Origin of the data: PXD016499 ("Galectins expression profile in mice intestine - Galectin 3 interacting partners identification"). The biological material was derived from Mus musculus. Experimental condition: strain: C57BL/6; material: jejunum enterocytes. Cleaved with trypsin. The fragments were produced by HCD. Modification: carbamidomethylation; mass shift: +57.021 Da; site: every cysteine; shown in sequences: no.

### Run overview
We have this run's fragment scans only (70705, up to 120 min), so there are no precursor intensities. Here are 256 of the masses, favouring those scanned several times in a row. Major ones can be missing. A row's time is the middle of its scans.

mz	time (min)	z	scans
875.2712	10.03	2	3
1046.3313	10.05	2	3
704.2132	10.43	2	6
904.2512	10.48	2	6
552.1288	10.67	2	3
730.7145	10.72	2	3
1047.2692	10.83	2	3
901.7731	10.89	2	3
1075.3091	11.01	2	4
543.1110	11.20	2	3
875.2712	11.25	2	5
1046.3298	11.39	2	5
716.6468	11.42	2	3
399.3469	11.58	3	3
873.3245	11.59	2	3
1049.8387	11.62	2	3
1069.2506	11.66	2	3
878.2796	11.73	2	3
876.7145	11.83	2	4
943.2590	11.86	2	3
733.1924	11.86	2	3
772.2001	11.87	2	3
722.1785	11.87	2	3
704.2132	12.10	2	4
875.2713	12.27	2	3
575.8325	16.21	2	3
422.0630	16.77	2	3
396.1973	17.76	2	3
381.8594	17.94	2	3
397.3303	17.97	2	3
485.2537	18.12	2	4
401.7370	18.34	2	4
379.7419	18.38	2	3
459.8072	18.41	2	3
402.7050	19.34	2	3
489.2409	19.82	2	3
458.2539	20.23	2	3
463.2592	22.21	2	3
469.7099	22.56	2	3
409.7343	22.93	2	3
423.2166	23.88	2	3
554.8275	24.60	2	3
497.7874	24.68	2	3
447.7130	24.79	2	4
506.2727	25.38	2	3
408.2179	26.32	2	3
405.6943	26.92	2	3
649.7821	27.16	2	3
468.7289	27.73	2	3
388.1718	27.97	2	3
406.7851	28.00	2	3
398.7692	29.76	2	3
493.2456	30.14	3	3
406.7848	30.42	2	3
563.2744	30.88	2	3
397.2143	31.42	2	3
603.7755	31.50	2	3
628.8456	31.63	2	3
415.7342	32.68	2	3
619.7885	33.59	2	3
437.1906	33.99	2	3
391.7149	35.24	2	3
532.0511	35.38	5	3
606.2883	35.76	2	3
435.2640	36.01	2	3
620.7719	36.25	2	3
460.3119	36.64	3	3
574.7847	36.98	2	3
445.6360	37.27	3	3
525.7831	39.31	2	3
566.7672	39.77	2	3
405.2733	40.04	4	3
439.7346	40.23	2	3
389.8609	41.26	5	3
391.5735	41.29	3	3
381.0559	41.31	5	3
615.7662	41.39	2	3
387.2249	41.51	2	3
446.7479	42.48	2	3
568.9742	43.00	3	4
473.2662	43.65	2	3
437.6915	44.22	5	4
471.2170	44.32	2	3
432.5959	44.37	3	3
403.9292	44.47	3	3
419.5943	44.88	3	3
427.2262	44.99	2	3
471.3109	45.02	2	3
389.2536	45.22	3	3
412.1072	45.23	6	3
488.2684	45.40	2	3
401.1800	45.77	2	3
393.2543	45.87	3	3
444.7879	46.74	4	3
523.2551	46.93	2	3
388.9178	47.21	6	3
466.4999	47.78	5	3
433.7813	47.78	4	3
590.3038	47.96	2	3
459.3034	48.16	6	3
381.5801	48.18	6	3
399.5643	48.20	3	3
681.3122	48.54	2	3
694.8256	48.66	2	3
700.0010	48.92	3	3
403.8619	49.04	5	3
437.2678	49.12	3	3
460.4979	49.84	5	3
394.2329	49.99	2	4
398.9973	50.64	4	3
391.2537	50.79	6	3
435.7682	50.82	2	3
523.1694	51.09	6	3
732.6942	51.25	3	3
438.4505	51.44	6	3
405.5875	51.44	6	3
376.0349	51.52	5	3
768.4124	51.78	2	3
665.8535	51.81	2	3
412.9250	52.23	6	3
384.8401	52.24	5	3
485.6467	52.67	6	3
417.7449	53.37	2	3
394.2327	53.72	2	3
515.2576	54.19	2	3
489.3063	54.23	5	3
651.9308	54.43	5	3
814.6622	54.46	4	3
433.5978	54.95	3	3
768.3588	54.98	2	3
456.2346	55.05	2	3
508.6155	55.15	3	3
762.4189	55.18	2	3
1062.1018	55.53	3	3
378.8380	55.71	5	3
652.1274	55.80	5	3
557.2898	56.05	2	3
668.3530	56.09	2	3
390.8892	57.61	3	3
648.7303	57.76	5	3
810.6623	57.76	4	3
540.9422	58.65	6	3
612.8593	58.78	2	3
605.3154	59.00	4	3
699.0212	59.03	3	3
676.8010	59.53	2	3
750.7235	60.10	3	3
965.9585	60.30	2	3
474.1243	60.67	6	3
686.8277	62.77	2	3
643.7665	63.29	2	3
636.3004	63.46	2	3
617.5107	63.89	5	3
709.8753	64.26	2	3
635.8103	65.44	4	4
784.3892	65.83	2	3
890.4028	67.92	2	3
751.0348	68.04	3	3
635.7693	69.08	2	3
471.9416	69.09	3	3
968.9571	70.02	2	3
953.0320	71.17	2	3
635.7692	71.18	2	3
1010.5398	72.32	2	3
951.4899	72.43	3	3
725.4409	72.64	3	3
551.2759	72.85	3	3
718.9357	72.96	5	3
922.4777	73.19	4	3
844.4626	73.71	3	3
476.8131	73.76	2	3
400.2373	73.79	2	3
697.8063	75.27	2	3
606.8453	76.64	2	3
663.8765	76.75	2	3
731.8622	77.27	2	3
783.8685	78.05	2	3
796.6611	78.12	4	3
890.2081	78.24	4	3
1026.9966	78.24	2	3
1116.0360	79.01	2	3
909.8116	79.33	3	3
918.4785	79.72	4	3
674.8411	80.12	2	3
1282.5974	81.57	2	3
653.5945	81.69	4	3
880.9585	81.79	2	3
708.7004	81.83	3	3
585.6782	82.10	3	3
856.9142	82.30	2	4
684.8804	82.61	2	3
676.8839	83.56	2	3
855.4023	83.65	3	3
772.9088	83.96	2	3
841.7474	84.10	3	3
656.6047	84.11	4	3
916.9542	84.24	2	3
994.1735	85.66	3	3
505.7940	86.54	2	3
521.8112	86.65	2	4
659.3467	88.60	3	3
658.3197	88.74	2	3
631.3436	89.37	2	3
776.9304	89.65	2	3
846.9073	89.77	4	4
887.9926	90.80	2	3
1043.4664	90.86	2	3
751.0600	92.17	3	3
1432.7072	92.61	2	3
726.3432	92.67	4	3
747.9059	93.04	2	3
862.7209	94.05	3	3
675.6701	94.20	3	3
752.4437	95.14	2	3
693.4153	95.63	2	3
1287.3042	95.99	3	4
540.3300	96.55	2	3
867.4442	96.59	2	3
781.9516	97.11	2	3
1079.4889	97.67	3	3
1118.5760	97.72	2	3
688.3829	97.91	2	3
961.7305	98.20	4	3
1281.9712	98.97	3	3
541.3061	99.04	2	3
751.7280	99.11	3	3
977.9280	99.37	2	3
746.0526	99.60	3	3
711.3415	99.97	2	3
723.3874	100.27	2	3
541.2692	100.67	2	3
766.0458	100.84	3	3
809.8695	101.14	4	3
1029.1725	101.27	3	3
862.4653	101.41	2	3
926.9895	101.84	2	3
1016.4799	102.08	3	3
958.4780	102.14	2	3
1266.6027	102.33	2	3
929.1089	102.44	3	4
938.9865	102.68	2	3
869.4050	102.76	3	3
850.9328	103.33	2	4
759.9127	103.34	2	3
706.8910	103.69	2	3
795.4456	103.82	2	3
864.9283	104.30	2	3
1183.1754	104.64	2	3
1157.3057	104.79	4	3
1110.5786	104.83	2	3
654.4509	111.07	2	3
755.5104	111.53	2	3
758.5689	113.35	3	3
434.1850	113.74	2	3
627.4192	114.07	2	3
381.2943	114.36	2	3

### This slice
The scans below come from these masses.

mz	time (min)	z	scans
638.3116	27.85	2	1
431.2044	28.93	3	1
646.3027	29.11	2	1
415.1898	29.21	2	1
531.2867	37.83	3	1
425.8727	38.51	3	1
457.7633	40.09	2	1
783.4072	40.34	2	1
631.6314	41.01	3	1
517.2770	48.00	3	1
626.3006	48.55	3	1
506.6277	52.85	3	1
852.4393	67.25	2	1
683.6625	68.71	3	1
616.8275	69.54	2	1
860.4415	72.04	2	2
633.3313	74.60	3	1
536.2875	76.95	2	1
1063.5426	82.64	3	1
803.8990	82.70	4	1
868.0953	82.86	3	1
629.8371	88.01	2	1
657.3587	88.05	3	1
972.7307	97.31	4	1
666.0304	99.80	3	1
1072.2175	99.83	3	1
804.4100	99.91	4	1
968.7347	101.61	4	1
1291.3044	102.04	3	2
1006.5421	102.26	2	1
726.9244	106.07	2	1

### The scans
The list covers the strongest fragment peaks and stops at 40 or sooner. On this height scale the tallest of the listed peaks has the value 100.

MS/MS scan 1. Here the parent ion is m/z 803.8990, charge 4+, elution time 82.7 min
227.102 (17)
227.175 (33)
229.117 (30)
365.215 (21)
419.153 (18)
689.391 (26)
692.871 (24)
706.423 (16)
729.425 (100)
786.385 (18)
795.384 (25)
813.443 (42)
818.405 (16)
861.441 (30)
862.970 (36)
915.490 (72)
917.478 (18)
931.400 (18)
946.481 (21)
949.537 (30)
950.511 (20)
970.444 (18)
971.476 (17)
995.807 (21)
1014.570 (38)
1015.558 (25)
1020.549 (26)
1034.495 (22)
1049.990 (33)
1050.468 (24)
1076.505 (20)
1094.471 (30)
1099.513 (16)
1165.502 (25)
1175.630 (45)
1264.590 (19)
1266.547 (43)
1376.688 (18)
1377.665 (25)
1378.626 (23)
Best candidate: ILTVEDHYYEGGIGEAVSAAVVGEPGVTVTR, carrying an aluminium ion in place of three protons (+23.958 Da) at an undetermined site (0.40); other (0.60)
Ions assigned: 729.425 (y7), 365.215 (y7^2+), 915.490 (y9), 1014.570 (y10), 227.175 (b2), 971.476 (b8), 1050.468 (b20^2+), 970.444 (b18-18^2+)

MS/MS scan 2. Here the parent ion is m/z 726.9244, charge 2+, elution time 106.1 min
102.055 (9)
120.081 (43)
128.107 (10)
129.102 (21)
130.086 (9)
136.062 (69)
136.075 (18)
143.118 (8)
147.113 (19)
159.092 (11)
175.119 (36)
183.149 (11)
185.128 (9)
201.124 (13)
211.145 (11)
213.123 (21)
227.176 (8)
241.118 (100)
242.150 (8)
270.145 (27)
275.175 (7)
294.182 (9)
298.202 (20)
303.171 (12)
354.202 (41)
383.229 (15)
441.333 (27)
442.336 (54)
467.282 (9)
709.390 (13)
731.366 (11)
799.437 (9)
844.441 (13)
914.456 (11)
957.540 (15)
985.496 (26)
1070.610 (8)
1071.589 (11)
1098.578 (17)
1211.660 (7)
Best candidate: ATPLLESRPDLLK (0.90)
Ions assigned: 147.113 (y1), 957.540 (y8), 270.145 (b3), 383.229 (b4), 129.102 (y1-18), 130.086 (y1-17), 242.150 (a3), 102.055 (Imm-E)

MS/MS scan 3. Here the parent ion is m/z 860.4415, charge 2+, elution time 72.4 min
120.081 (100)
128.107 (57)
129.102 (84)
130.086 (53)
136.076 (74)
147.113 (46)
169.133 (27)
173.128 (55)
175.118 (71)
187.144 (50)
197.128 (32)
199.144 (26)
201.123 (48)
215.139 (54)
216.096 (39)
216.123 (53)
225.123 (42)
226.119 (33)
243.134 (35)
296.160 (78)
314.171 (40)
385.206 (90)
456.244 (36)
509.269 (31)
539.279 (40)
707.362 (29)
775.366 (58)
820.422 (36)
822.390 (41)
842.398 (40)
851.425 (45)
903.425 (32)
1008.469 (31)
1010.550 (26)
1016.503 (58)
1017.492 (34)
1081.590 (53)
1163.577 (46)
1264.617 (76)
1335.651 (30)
Best candidate: (ac)-ISAAATFIQHESFQK (0.90)
Ions assigned: 147.113 (y1), 509.269 (y4), 775.366 (y6), 903.425 (y7), 1016.503 (y8), 1163.577 (y9), 1264.617 (y10), 1335.651 (y11), 243.134 (b2), 314.171 (b3), 385.206 (b4), 456.244 (b5), 129.102 (y1-18), 130.086 (y1-17), 225.123 (b2-18), 296.160 (b3-18), 539.279 (b6-18), 128.107 (a1), 215.139 (a2), 851.425 (precursor-18^2+), 120.081 (Imm-F)

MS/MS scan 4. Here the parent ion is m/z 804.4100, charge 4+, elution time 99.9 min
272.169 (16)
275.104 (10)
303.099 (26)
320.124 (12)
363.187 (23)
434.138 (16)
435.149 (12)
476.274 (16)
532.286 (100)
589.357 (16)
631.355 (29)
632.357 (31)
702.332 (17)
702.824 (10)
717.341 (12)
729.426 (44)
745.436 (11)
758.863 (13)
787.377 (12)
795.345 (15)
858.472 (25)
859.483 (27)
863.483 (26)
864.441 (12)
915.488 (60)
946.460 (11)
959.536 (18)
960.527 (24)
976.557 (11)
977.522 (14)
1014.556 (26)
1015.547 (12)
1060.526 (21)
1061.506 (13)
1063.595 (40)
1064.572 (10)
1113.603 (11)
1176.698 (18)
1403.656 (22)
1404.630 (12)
Best candidate: no reliable match

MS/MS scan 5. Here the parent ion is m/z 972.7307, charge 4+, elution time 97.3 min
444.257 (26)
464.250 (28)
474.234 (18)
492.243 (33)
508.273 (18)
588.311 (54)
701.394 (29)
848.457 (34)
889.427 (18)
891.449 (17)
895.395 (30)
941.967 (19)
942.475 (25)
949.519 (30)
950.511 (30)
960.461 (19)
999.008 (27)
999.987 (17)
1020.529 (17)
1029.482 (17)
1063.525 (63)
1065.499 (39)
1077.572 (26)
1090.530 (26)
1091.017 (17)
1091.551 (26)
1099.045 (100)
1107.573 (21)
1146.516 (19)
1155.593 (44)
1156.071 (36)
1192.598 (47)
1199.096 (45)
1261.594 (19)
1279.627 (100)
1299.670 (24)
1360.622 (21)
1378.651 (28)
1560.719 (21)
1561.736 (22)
Best candidate: GIPFPVGM(ox)YSPESLSLAENTSNVRDDDIFIVTYPK (0.90)
Ions assigned: 508.273 (y4), 891.449 (y15^2+), 941.967 (y16^2+), 999.008 (y17^2+), 1063.525 (y18^2+), 1099.045 (y19^2+), 1155.593 (y20^2+), 1199.096 (y21^2+), 1065.499 (b10), 1378.651 (b13), 1090.530 (y19-17^2+), 960.461 (b9-18), 1360.622 (b13-18), 1560.719 (b15-18), 942.475 (y16^2+ iso1), 1561.736 (b15-18 iso1)

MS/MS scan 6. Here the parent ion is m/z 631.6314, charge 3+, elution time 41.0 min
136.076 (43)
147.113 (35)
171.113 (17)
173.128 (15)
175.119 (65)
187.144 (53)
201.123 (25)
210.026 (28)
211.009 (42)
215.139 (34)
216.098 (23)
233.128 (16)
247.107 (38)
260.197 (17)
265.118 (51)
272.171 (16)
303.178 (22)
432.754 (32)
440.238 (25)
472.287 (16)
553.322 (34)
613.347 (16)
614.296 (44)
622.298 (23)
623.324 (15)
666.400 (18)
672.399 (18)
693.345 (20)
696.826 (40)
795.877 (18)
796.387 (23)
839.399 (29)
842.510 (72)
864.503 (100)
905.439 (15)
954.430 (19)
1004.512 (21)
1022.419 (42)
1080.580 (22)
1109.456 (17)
Best candidate: EYSQSM(ox)ASEPTLLQHR (0.90)
Ions assigned: 175.119 (y1), 440.238 (y3), 553.322 (y4), 666.400 (y5), 864.503 (y7), 432.754 (y7^2+), 1080.580 (y9), 693.345 (y12^2+), 265.118 (a2), 136.076 (Imm-Y)

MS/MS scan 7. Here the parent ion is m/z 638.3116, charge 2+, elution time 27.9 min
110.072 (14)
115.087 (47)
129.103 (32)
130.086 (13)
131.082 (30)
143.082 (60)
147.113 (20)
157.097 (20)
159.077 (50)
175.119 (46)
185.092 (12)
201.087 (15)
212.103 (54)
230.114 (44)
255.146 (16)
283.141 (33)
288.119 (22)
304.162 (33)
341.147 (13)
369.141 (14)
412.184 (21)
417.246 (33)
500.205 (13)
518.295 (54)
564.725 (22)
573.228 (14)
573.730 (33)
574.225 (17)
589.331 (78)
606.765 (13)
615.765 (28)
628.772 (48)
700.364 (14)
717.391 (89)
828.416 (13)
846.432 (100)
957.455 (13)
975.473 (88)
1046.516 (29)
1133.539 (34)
Best candidate: AASAEEQATIER (0.99)
Ions assigned: 175.119 (y1), 304.162 (y2), 417.246 (y3), 518.295 (y4), 589.331 (y5), 717.391 (y6), 846.432 (y7), 975.473 (y8), 1046.516 (y9), 1133.539 (y10), 143.082 (b2), 230.114 (b3), 700.364 (y6-17), 828.416 (y7-18), 212.103 (b3-18), 283.141 (b4-18), 412.184 (b5-18), 115.087 (a2), 131.082 (internal AS-28), 159.077 (internal AS), 201.087 (internal AE), 288.119 (internal SAE)

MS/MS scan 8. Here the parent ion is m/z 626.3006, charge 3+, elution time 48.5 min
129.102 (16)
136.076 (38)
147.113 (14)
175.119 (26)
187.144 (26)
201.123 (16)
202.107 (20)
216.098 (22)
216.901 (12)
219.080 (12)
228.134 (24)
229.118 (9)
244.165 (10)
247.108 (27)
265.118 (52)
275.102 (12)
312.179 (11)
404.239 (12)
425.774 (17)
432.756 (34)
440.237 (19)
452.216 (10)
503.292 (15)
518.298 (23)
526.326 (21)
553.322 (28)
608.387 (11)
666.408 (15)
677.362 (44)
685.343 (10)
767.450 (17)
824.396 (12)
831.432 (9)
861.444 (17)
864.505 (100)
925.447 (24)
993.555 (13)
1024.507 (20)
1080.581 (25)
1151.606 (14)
Relative to scan 6, this peptide measures about 15.99 Da lighter. The peaks in common include that scan's y1, y3, y4, y5, y7, y7^2+ and y9. Moved by the same mass, divided by the ion's charge: that scan's y12^2+ to 685.343.
Best candidate: EYSQSMASEPTLLQHR (0.99)
Ions assigned: 175.119 (y1), 312.179 (y2), 440.237 (y3), 553.322 (y4), 666.408 (y5), 767.450 (y6), 864.505 (y7), 432.756 (y7^2+), 993.555 (y8), 1080.581 (y9), 1151.606 (y10), 685.343 (y12^2+), 275.102 (b2-18), 265.118 (a2), 216.098 (internal SQ), 219.080 (internal SM), 136.076 (Imm-Y)

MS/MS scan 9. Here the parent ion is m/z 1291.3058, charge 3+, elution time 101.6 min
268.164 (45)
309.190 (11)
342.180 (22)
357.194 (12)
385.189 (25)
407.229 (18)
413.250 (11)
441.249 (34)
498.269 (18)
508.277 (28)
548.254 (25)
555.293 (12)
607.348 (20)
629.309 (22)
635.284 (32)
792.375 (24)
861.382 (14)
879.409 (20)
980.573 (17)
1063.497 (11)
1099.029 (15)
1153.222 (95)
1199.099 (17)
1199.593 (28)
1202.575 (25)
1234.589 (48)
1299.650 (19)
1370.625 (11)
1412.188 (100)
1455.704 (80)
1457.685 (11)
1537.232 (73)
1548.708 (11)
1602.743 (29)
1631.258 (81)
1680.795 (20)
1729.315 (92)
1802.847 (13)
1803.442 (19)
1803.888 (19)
Compared with scan 5, the neutral mass is about 16.00 Da lighter. Shared peaks include that scan's y4, y19^2+ and y21^2+.
Best candidate: GIPFPVGMYSPESLSLAENTSNVRDDDIFIVTYPK (0.90)
Ions assigned: 407.229 (y3), 508.277 (y4), 607.348 (y5), 980.573 (y8), 1063.497 (y18^2+), 1099.029 (y19^2+), 1199.099 (y21^2+), 1412.188 (y25^2+), 1455.704 (y26^2+), 1537.232 (y27^2+), 1602.743 (y28^2+), 1631.258 (y29^2+), 1680.795 (y30^2+), 1729.315 (y31^2+), 1802.847 (y32^2+), 1234.589 (y33^3+), 268.164 (b3), 1457.685 (b14-18), 1199.593 (y21^2+ iso1)

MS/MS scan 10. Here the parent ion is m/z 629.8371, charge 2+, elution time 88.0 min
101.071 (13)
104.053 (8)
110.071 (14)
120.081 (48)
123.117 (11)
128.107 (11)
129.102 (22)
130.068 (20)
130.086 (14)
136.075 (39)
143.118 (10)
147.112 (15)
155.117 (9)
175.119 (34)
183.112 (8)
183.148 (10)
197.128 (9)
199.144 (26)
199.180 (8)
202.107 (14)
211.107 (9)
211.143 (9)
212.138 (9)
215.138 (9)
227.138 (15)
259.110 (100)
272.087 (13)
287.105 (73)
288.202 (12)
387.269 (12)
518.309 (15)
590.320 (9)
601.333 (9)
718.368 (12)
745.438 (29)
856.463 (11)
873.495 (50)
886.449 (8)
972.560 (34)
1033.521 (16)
Best candidate: (+26)-EMVQNLMVLR (0.90)
Ions assigned: 175.119 (y1), 288.202 (y2), 387.269 (y3), 518.309 (y4), 745.438 (y6), 873.495 (y7), 972.560 (y8), 287.105 (b2), 856.463 (y7-17), 259.110 (a2), 101.071 (Imm-Q), 104.053 (Imm-M)

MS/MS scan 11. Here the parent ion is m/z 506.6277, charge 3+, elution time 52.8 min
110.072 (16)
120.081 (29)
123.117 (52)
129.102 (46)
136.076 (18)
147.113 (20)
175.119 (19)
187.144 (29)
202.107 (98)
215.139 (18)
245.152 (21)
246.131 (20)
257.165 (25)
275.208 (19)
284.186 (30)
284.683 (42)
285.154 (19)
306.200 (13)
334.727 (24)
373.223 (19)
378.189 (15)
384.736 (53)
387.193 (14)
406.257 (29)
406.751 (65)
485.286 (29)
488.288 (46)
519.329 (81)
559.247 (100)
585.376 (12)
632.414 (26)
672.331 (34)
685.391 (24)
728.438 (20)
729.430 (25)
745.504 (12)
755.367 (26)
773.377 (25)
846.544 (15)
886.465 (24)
Best candidate: RATDDITLLPFKK (0.99)
Ions assigned: 147.113 (y1), 275.208 (y2), 519.329 (y4), 632.414 (y5), 745.504 (y6), 846.544 (y7), 559.247 (b5), 672.331 (b6), 773.377 (b7), 387.193 (b7^2+), 886.465 (b8), 129.102 (y1-18), 755.367 (b7-18), 378.189 (b7-18^2+), 373.223 (internal PFK), 120.081 (Imm-F)

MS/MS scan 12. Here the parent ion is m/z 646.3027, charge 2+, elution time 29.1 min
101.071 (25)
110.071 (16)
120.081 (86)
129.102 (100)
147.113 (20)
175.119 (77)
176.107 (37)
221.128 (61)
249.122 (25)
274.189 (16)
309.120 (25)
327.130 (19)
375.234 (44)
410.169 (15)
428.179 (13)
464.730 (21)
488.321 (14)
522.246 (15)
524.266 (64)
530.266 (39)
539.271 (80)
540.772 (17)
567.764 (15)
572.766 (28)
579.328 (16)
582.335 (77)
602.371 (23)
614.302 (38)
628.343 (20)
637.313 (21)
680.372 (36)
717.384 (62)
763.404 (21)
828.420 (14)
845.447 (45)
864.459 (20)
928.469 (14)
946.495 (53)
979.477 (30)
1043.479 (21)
Best candidate: FTDTM(ox)TFKER (0.99)
Ions assigned: 175.119 (y1), 579.328 (y4), 680.372 (y5), 928.469 (y7), 464.730 (y7^2+), 1043.479 (y8), 522.246 (y8^2+), 572.766 (y9^2+), 249.122 (b2), 763.404 (y6-64), 864.459 (y7-64), 979.477 (y8-64), 540.772 (y9-64^2+), 221.128 (a2), 614.302 (precursor-64^2+), 120.081 (Imm-F)

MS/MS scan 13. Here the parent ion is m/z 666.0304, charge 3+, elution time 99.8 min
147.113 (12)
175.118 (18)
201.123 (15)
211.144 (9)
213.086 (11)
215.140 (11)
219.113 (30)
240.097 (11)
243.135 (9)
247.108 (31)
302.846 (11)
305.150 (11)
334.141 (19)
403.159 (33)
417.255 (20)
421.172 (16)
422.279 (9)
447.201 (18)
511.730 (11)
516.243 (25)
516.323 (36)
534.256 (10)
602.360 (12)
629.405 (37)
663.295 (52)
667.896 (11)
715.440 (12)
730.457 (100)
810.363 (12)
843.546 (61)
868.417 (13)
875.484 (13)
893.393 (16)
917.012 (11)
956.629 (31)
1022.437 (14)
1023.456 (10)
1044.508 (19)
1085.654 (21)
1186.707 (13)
Best candidate: (+26)-YGSSLEFTELLTLVNRK (0.90)
Ions assigned: 147.113 (y1), 417.255 (y3), 516.323 (y4), 629.405 (y5), 730.457 (y6), 843.546 (y7), 422.279 (y7^2+), 956.629 (y8), 1085.654 (y9), 1186.707 (y10), 875.484 (y15^2+), 247.108 (b2), 334.141 (b3), 421.172 (b4), 534.256 (b5), 663.295 (b6), 810.363 (b7), 403.159 (b4-18), 516.243 (b5-18), 893.393 (b8-18), 1022.437 (b9-18), 219.113 (a2), 201.123 (internal SL), 215.140 (internal LT), 243.135 (internal LE)

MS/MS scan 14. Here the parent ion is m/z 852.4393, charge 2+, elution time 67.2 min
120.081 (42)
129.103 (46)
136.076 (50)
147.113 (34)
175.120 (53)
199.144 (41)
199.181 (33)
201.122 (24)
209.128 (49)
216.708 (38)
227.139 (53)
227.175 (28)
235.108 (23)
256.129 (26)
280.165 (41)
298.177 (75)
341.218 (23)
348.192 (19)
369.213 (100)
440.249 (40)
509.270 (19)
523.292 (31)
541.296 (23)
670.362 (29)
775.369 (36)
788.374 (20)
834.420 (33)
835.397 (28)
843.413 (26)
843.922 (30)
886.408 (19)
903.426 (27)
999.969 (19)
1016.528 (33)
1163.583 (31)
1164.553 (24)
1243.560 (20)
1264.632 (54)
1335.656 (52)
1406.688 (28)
Relative to scan 3, this peptide measures about 16.00 Da lighter. Shared peaks include scan 3's y1, y4, y6, y7, y9, y10 and y11. Shifted by that mass: that scan's b5 to 440.249.
Best candidate: (+26)-ISAAATFIQHESFQK (0.90)
Ions assigned: 147.113 (y1), 509.270 (y4), 775.369 (y6), 903.426 (y7), 1016.528 (y8), 1163.583 (y9), 1264.632 (y10), 1335.656 (y11), 1406.688 (y12), 227.139 (b2), 298.177 (b3), 369.213 (b4), 440.249 (b5), 541.296 (b6), 129.103 (y1-18), 886.408 (y7-17), 209.128 (b2-18), 280.165 (b3-18), 523.292 (b6-18), 670.362 (b7-18), 199.144 (a2), 341.218 (a4), 843.922 (precursor-17^2+), 235.108 (internal SF), 120.081 (Imm-F)

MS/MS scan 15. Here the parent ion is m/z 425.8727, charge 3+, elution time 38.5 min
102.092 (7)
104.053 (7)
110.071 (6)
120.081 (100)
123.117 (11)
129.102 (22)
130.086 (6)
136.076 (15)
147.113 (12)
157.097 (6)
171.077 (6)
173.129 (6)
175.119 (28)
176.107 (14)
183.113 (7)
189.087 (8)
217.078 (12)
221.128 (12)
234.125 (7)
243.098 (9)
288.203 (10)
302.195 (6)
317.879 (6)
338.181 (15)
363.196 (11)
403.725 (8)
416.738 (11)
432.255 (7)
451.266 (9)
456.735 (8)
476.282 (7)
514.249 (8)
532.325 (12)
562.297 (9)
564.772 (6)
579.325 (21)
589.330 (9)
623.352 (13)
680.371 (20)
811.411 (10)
Against scan 12, this peptide measures about 15.99 Da lighter. Recurring here: scan 12's y1, y4 and y5. Moved by the same mass, divided by the ion's charge: scan 12's y7^2+ to 456.735, y8^2+ to 514.249, y9^2+ to 564.772.
Best candidate: FTDTMTFKER (0.99)
Ions assigned: 175.119 (y1), 432.255 (y3), 579.325 (y4), 680.371 (y5), 811.411 (y6), 456.735 (y7^2+), 514.249 (y8^2+), 564.772 (y9^2+), 562.297 (y4-17), 221.128 (a2), 104.053 (Imm-M), 120.081 (Imm-F)

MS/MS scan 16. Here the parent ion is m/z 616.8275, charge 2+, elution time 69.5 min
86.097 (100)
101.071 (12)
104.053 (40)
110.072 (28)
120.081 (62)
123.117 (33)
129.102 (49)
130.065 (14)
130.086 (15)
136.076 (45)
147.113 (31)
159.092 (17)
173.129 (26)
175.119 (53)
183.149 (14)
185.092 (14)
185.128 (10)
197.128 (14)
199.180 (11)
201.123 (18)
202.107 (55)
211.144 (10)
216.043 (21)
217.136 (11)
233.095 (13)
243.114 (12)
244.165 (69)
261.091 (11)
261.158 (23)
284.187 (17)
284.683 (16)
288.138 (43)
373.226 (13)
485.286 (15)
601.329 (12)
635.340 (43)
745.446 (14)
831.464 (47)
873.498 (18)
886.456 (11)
Against scan 10, this peptide measures about 26.02 Da lighter. Recurring here: that scan's y1, y6 and y7. Shifted by that mass: scan 10's b2 to 261.091.
Best candidate: EMVQNLMVLR (0.90)
Ions assigned: 175.119 (y1), 745.446 (y6), 373.226 (y6^2+), 873.498 (y7), 261.091 (b2), 233.095 (a2), 86.097 (Imm-L/I), 101.071 (Imm-Q), 104.053 (Imm-M)

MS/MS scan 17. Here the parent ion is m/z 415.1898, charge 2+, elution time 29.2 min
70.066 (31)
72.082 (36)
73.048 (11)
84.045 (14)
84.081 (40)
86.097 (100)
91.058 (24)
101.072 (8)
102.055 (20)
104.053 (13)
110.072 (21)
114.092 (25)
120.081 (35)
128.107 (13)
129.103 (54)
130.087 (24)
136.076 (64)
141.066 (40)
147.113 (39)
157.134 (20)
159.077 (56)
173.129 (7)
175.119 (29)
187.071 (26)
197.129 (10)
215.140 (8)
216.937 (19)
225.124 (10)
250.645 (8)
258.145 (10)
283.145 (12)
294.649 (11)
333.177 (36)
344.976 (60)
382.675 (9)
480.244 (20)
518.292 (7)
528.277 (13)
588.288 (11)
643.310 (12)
Best candidate: GEYFGEK (0.95)
Ions assigned: 147.113 (y1), 333.177 (y3), 480.244 (y4), 643.310 (y5), 187.071 (b2), 129.103 (y1-18), 130.087 (y1-17), 258.145 (y2-18), 159.077 (a2), 84.045 (Imm-E-18), 84.081 (Imm-K-17), 102.055 (Imm-E), 120.081 (Imm-F), 136.076 (Imm-Y)

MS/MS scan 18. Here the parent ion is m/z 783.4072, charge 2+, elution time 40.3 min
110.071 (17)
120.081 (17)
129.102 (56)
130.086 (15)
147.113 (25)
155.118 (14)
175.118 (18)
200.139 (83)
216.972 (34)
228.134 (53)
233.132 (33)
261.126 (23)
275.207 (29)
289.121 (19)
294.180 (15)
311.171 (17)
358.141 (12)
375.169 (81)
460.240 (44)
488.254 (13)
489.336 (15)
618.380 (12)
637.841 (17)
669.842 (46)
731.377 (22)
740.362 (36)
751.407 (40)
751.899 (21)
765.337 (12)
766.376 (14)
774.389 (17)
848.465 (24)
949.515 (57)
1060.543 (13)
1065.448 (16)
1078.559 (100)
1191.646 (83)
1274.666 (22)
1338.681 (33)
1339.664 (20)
Best candidate: NLM(ox)IETTEETIKK (0.99)
Ions assigned: 147.113 (y1), 275.207 (y2), 489.336 (y4), 618.380 (y5), 848.465 (y7), 949.515 (y8), 1078.559 (y9), 1191.646 (y10), 1338.681 (y11), 669.842 (y11^2+), 228.134 (b2), 375.169 (b3), 488.254 (b4), 129.102 (y1-18), 130.086 (y1-17), 1060.543 (y9-18), 637.841 (y11-64^2+), 311.171 (b3-64), 358.141 (b3-17), 200.139 (a2), 751.407 (precursor-64^2+), 233.132 (internal LM(ox)-28), 261.126 (internal LM(ox))

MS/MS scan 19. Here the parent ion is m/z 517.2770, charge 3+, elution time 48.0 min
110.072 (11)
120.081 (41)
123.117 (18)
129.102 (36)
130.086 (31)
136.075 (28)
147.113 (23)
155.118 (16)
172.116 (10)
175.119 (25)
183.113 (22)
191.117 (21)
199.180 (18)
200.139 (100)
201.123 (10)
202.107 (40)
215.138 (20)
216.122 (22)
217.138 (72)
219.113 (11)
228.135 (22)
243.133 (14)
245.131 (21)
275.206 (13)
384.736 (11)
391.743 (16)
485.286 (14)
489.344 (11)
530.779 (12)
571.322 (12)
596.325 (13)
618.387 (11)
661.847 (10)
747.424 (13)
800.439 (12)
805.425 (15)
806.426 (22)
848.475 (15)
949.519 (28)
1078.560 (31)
Against scan 18, the neutral mass is about 15.99 Da lighter. Shared peaks include scan 18's b2, y1, y2, y4, y5, y7, y8 and y9. Shifted by that mass, divided by the ion's charge: that scan's y11^2+ to 661.847.
Best candidate: NLMIETTEETIKK (0.99)
Ions assigned: 147.113 (y1), 275.206 (y2), 489.344 (y4), 618.387 (y5), 747.424 (y6), 848.475 (y7), 949.519 (y8), 1078.560 (y9), 596.325 (y10^2+), 661.847 (y11^2+), 228.135 (b2), 129.102 (y1-18), 130.086 (y1-17), 530.779 (y9-18^2+), 200.139 (a2)

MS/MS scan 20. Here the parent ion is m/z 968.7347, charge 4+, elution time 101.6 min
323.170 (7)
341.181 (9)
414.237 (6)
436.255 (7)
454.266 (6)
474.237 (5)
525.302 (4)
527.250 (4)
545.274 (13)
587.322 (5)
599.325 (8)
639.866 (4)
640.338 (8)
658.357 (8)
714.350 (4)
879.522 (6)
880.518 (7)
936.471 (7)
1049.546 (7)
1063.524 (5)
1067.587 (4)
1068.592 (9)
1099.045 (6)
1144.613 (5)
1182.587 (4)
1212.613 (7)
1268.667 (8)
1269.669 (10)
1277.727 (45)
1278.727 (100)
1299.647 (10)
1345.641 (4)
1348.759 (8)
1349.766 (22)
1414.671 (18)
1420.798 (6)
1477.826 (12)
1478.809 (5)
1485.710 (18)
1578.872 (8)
Best candidate: GIPFPVGMYSPESLSLAENTSNVRDDDIFIVTYPK (0.60); other (0.40)
Ions assigned: 1063.524 (y18^2+), 1099.045 (y19^2+)
Probable co-eluting peptide: LMITGAAPISTPVLTFFR (2+, m/z 968.04): 587.322 (b6), 658.357 (b7), 1067.587 (y9), 1277.727 (y11), 1348.759 (y12)

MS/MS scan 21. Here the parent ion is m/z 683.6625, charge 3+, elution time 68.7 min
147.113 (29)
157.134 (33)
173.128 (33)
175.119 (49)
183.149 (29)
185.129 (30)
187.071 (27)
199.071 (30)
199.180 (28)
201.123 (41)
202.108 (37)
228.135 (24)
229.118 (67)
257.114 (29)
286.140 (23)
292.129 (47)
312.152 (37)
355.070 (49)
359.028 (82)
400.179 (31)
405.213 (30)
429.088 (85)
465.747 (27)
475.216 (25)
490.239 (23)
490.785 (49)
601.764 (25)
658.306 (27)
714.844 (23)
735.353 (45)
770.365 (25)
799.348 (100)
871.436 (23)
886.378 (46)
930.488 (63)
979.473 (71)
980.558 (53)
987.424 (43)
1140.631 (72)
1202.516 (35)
Best candidate: ESLYQLLSQTSPENM(ox)HR (0.90)
Ions assigned: 175.119 (y1), 799.348 (y6), 400.179 (y6^2+), 886.378 (y7), 987.424 (y8), 1202.516 (y10), 601.764 (y10^2+), 658.306 (y11^2+), 714.844 (y12^2+), 735.353 (y6-64), 770.365 (y13-17^2+), 199.071 (b2-18), 312.152 (b3-18), 475.216 (b4-18), 286.140 (internal TSP), 405.213 (internal LYQ)

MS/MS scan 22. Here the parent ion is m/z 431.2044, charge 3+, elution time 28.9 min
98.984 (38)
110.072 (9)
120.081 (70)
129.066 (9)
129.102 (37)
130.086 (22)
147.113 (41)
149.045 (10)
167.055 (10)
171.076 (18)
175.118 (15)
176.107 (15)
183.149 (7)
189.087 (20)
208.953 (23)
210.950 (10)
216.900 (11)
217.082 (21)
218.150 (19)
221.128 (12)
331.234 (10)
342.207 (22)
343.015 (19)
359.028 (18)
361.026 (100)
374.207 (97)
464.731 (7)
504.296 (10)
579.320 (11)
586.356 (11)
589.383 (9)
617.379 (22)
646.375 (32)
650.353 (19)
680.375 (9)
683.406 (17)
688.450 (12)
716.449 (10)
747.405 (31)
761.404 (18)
The same neutral mass as scan 12, in a different charge state and at about the same time. Recurring here: that scan's y1, y4, y5 and y7^2+.
Best candidate: FTDTM(ox)TFKER (0.90)
Ions assigned: 175.118 (y1), 579.320 (y4), 680.375 (y5), 464.731 (y7^2+), 221.128 (a2), 120.081 (Imm-F)

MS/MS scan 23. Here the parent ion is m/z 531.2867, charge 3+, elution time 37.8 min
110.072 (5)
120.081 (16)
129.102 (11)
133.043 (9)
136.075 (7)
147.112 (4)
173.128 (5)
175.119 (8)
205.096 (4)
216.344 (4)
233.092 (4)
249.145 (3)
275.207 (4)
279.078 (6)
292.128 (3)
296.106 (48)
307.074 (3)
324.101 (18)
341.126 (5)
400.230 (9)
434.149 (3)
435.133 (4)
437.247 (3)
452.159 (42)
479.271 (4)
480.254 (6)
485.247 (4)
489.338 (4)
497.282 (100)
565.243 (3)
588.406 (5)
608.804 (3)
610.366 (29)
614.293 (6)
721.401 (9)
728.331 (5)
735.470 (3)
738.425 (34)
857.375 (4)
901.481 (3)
Best candidate: (ac)-RTNAENEFVTIKK (0.35); other (0.65)
Ions assigned: 147.112 (y1), 275.207 (y2), 489.338 (y4), 588.406 (y5), 735.470 (y6), 485.247 (b4), 614.293 (b5), 728.331 (b6), 857.375 (b7), 129.102 (y1-18), 120.081 (Imm-F)

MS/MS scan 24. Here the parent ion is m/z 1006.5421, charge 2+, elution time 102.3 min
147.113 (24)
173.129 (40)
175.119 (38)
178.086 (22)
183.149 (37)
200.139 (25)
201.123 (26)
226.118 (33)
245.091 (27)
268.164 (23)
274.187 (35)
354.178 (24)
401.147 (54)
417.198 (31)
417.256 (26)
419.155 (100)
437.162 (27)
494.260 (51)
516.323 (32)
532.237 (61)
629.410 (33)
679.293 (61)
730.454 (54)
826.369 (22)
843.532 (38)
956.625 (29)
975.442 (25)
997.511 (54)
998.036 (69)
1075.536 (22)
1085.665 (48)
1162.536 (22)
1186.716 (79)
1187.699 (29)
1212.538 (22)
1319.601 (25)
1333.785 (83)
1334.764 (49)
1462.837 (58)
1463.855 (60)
Relative to scan 13, the neutral mass is about 16.00 Da heavier. Recurring here: that scan's y3, y4, y5, y6, y7, y8, y9 and y10. Shifted by that mass: that scan's b4 to 437.162, b6 to 679.293, b7 to 826.369.
Best candidate: (ac)-YGSSLEFTELLTLVNRK (0.90)
Ions assigned: 147.113 (y1), 417.256 (y3), 516.323 (y4), 629.410 (y5), 730.454 (y6), 843.532 (y7), 956.625 (y8), 1085.665 (y9), 1186.716 (y10), 1333.785 (y11), 1462.837 (y12), 437.162 (b4), 679.293 (b6), 826.369 (b7), 245.091 (b2-18), 419.155 (b4-18), 532.237 (b5-18), 178.086 (a1), 998.036 (precursor-17^2+), 173.129 (internal SL-28), 201.123 (internal SL), 417.198 (internal SSLE)

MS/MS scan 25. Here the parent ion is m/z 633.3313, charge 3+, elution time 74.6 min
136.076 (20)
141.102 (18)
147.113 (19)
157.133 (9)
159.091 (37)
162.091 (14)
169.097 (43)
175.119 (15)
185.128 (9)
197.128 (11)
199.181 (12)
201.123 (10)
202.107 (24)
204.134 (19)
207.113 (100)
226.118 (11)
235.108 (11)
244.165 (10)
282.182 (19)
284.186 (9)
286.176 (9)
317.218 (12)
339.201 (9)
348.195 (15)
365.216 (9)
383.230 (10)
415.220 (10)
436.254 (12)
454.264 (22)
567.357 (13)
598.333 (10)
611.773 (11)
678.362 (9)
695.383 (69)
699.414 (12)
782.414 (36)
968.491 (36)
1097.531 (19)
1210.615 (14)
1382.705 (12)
Best candidate: SFPAITALEWSPSHNLK (0.99)
Ions assigned: 147.113 (y1), 598.333 (y5), 695.383 (y6), 348.195 (y6^2+), 782.414 (y7), 968.491 (y8), 1097.531 (y9), 1210.615 (y10), 1382.705 (y12), 235.108 (b2), 678.362 (y6-17), 207.113 (a2), 141.102 (internal PA-28), 157.133 (internal AI-28), 169.097 (internal PA), 185.128 (internal AI), 282.182 (internal PAI), 286.176 (internal AIT), 383.230 (internal PAIT), 415.220 (internal TALE), 454.264 (internal PAITA), 159.091 (Imm-W)

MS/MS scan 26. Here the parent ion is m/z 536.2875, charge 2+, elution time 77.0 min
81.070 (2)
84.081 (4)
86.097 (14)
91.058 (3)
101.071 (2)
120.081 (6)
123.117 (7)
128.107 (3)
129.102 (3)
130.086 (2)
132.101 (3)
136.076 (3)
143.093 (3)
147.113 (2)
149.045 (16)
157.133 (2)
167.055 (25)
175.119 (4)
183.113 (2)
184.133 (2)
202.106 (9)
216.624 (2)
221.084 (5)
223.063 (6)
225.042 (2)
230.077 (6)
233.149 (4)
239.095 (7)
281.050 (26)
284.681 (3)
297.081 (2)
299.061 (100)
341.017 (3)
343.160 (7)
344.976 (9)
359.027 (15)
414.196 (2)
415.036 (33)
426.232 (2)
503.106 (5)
Best candidate: NDLAPSLQTL (0.90)
Ions assigned: 132.101 (y1), 233.149 (y2), 230.077 (b2), 343.160 (b3), 414.196 (b4), 86.097 (Imm-L/I), 101.071 (Imm-Q)

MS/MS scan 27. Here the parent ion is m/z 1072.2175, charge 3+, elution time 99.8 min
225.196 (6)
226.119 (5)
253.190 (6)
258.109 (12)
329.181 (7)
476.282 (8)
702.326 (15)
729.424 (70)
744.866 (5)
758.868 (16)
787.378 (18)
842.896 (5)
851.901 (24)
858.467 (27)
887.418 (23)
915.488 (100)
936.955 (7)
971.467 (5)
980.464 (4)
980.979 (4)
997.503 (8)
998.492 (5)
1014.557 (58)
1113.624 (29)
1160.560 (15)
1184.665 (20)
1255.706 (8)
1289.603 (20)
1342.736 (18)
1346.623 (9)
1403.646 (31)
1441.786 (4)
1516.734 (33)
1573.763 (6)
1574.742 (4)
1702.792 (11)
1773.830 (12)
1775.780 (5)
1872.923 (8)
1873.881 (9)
Best candidate: (+26)-ILTVEDHYYEGGIGEAVSAAVVGEPGVTVTR (0.45); other (0.55)
Ions assigned: 476.282 (y4), 729.424 (y7), 858.467 (y8), 915.488 (y9), 1014.557 (y10), 1113.624 (y11), 1184.665 (y12), 1255.706 (y13), 1342.736 (y14), 1441.786 (y15), 253.190 (b2), 997.503 (b8), 1160.560 (b9), 1289.603 (b10), 1346.623 (b11), 1403.646 (b12), 702.326 (b12^2+), 1516.734 (b13), 758.868 (b13^2+), 1573.763 (b14), 787.378 (b14^2+), 1702.792 (b15), 851.901 (b15^2+), 1773.830 (b16), 887.418 (b16^2+), 936.955 (b17^2+), 980.464 (b18^2+), 842.896 (b15-18^2+), 971.467 (b18-18^2+), 225.196 (a2), 258.109 (internal GEA), 329.181 (internal AVSA)

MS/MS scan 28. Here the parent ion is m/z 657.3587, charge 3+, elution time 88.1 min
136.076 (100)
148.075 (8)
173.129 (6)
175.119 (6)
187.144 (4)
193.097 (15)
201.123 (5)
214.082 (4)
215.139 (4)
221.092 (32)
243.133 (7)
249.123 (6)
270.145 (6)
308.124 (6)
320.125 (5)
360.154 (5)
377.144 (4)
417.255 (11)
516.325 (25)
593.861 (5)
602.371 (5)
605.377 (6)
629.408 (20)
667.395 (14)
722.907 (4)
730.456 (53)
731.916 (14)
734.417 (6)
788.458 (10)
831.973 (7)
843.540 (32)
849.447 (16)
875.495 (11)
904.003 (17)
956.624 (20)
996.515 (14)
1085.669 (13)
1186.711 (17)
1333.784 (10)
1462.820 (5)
Relative to scan 13, this peptide measures about 26.02 Da lighter. The peaks in common include that scan's y4, y5, y6, y7, y8, y9, y10 and y15^2+. Moved by the same mass: that scan's b2 to 221.092, b3 to 308.124.
Best candidate: YGSSLEFTELLTLVNRK (0.99)
Ions assigned: 417.255 (y3), 516.325 (y4), 629.408 (y5), 730.456 (y6), 843.540 (y7), 956.624 (y8), 1085.669 (y9), 1186.711 (y10), 593.861 (y10^2+), 1333.784 (y11), 667.395 (y11^2+), 1462.820 (y12), 731.916 (y12^2+), 788.458 (y13^2+), 831.973 (y14^2+), 875.495 (y15^2+), 904.003 (y16^2+), 221.092 (b2), 308.124 (b3), 722.907 (y12-18^2+), 377.144 (b4-18), 193.097 (a2), 173.129 (internal SL-28), 187.144 (internal LT-28), 201.123 (internal SL), 215.139 (internal LT), 243.133 (internal LE), 249.123 (internal FT), 136.076 (Imm-Y)

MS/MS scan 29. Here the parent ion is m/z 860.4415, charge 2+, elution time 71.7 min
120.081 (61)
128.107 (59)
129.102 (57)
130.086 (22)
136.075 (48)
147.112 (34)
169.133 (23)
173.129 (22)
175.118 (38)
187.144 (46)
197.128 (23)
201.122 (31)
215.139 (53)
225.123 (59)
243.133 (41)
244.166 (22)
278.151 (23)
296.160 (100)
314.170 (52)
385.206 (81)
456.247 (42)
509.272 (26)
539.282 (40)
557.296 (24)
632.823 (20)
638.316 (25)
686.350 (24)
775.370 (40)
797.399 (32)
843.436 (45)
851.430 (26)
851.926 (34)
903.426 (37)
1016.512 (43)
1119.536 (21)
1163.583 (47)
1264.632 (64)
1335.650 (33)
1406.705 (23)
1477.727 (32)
The same precursor as scan 3. The peaks in common include that scan's y1, y4, y6, y7, y8, y9, y10 and y11.
Best candidate: (ac)-ISAAATFIQHESFQK (0.90)
Ions assigned: 147.112 (y1), 509.272 (y4), 638.316 (y5), 775.370 (y6), 903.426 (y7), 1016.512 (y8), 1163.583 (y9), 1264.632 (y10), 632.823 (y10^2+), 1335.650 (y11), 1406.705 (y12), 1477.727 (y13), 243.133 (b2), 314.170 (b3), 385.206 (b4), 456.247 (b5), 557.296 (b6), 129.102 (y1-18), 130.086 (y1-17), 225.123 (b2-18), 296.160 (b3-18), 539.282 (b6-18), 686.350 (b7-18), 128.107 (a1), 215.139 (a2), 851.430 (precursor-18^2+), 851.926 (precursor-17^2+), 120.081 (Imm-F)

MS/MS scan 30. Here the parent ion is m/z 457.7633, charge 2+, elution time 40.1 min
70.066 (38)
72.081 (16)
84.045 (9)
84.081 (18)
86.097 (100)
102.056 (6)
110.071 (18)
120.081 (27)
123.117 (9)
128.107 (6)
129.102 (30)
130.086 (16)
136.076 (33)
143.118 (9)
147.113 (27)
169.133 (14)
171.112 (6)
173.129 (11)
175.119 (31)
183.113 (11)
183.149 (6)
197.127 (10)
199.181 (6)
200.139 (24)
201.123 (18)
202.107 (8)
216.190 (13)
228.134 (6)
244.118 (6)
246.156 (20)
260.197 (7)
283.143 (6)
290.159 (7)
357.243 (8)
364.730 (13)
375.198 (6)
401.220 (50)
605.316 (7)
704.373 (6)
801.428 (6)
Best candidate: IPVDTLEK (0.98)
Ions assigned: 147.113 (y1), 605.316 (y5), 704.373 (y6), 801.428 (y7), 401.220 (y7^2+), 129.102 (y1-18), 130.086 (y1-17), 183.149 (a2), 169.133 (internal PV-28), 197.127 (internal PV), 70.066 (Imm-P), 72.081 (Imm-V), 84.045 (Imm-E-18), 84.081 (Imm-K-17), 86.097 (Imm-L/I), 102.056 (Imm-E)

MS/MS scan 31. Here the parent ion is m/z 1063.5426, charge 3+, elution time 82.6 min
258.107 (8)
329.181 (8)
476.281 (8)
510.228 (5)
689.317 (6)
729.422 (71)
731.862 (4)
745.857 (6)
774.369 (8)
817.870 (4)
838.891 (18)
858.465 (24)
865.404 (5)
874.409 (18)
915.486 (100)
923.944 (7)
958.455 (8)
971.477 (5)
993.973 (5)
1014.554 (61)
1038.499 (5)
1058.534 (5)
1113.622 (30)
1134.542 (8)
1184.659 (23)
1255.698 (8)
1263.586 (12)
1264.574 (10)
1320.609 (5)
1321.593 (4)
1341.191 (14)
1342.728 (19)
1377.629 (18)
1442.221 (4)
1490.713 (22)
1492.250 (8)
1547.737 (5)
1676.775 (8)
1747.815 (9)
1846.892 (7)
Best candidate: ILTVEDHYYEGGIGEAVSAAVVGEPGVTVTR (0.99)
Ions assigned: 476.281 (y4), 729.422 (y7), 858.465 (y8), 915.486 (y9), 1014.554 (y10), 1113.622 (y11), 1184.659 (y12), 1255.698 (y13), 1342.728 (y14), 971.477 (b8), 1134.542 (b9), 1263.586 (b10), 1320.609 (b11), 1377.629 (b12), 689.317 (b12^2+), 1490.713 (b13), 745.857 (b13^2+), 1547.737 (b14), 774.369 (b14^2+), 1676.775 (b15), 838.891 (b15^2+), 1747.815 (b16), 874.409 (b16^2+), 1846.892 (b17), 923.944 (b17^2+), 1038.499 (b20^2+), 865.404 (b16-18^2+), 958.455 (b18-18^2+), 993.973 (b19-18^2+), 258.107 (internal GEA), 329.181 (internal AVSA)

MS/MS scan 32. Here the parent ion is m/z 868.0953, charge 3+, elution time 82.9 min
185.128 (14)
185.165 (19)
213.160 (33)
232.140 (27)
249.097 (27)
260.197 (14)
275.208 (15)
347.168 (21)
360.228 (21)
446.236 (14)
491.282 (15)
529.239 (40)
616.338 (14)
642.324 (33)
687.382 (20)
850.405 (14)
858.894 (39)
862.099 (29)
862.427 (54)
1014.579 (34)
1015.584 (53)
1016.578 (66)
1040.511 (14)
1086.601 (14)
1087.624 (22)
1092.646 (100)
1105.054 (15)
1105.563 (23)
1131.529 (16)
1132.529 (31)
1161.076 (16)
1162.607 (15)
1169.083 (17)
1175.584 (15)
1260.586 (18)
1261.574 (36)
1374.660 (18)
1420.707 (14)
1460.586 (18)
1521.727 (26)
Best candidate: QHQESLDINNPRDFIDCFLIK (0.60); other (0.40)
Ions assigned: 260.197 (y2), 1040.511 (y17^2+), 1105.054 (y18^2+), 1169.083 (y19^2+), 446.236 (y7-17^2+), 249.097 (b2-17), 862.099 (precursor-18^3+), 862.427 (precursor-17^3+), 1105.563 (y18^2+ iso1)

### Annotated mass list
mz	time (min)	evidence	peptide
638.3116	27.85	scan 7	AASAEEQATIER
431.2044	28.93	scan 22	FTDTM(ox)TFKER
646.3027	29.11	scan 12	FTDTM(ox)TFKER
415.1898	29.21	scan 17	GEYFGEK
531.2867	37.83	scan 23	(ac)-RTNAENEFVTIKK (only a guess)
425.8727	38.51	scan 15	FTDTMTFKER
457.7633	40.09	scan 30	IPVDTLEK
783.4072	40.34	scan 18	NLM(ox)IETTEETIKK
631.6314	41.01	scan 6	EYSQSM(ox)ASEPTLLQHR
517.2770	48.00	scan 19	NLMIETTEETIKK
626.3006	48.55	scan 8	EYSQSMASEPTLLQHR
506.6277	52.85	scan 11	RATDDITLLPFKK
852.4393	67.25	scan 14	(+26)-ISAAATFIQHESFQK
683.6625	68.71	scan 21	ESLYQLLSQTSPENM(ox)HR
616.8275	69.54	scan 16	EMVQNLMVLR
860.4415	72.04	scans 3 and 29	(ac)-ISAAATFIQHESFQK
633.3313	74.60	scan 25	SFPAITALEWSPSHNLK
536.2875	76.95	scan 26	NDLAPSLQTL
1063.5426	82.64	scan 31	ILTVEDHYYEGGIGEAVSAAVVGEPGVTVTR
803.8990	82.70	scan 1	ILTVEDHYYEGGIGEAVSAAVVGEPGVTVTR and an aluminium ion in place of three protons (+23.958 Da), position not fixed by the fragments (only a guess)
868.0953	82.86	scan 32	QHQESLDINNPRDFIDCFLIK (uncertain)
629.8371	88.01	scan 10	(+26)-EMVQNLMVLR
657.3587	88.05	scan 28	YGSSLEFTELLTLVNRK
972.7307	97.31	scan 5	GIPFPVGM(ox)YSPESLSLAENTSNVRDDDIFIVTYPK
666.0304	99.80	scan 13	(+26)-YGSSLEFTELLTLVNRK
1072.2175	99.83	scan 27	(+26)-ILTVEDHYYEGGIGEAVSAAVVGEPGVTVTR (only a guess)
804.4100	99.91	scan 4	not assigned
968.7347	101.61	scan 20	GIPFPVGMYSPESLSLAENTSNVRDDDIFIVTYPK (uncertain)
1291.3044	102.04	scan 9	GIPFPVGMYSPESLSLAENTSNVRDDDIFIVTYPK
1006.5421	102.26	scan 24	(ac)-YGSSLEFTELLTLVNRK
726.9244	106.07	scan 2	ATPLLESRPDLLK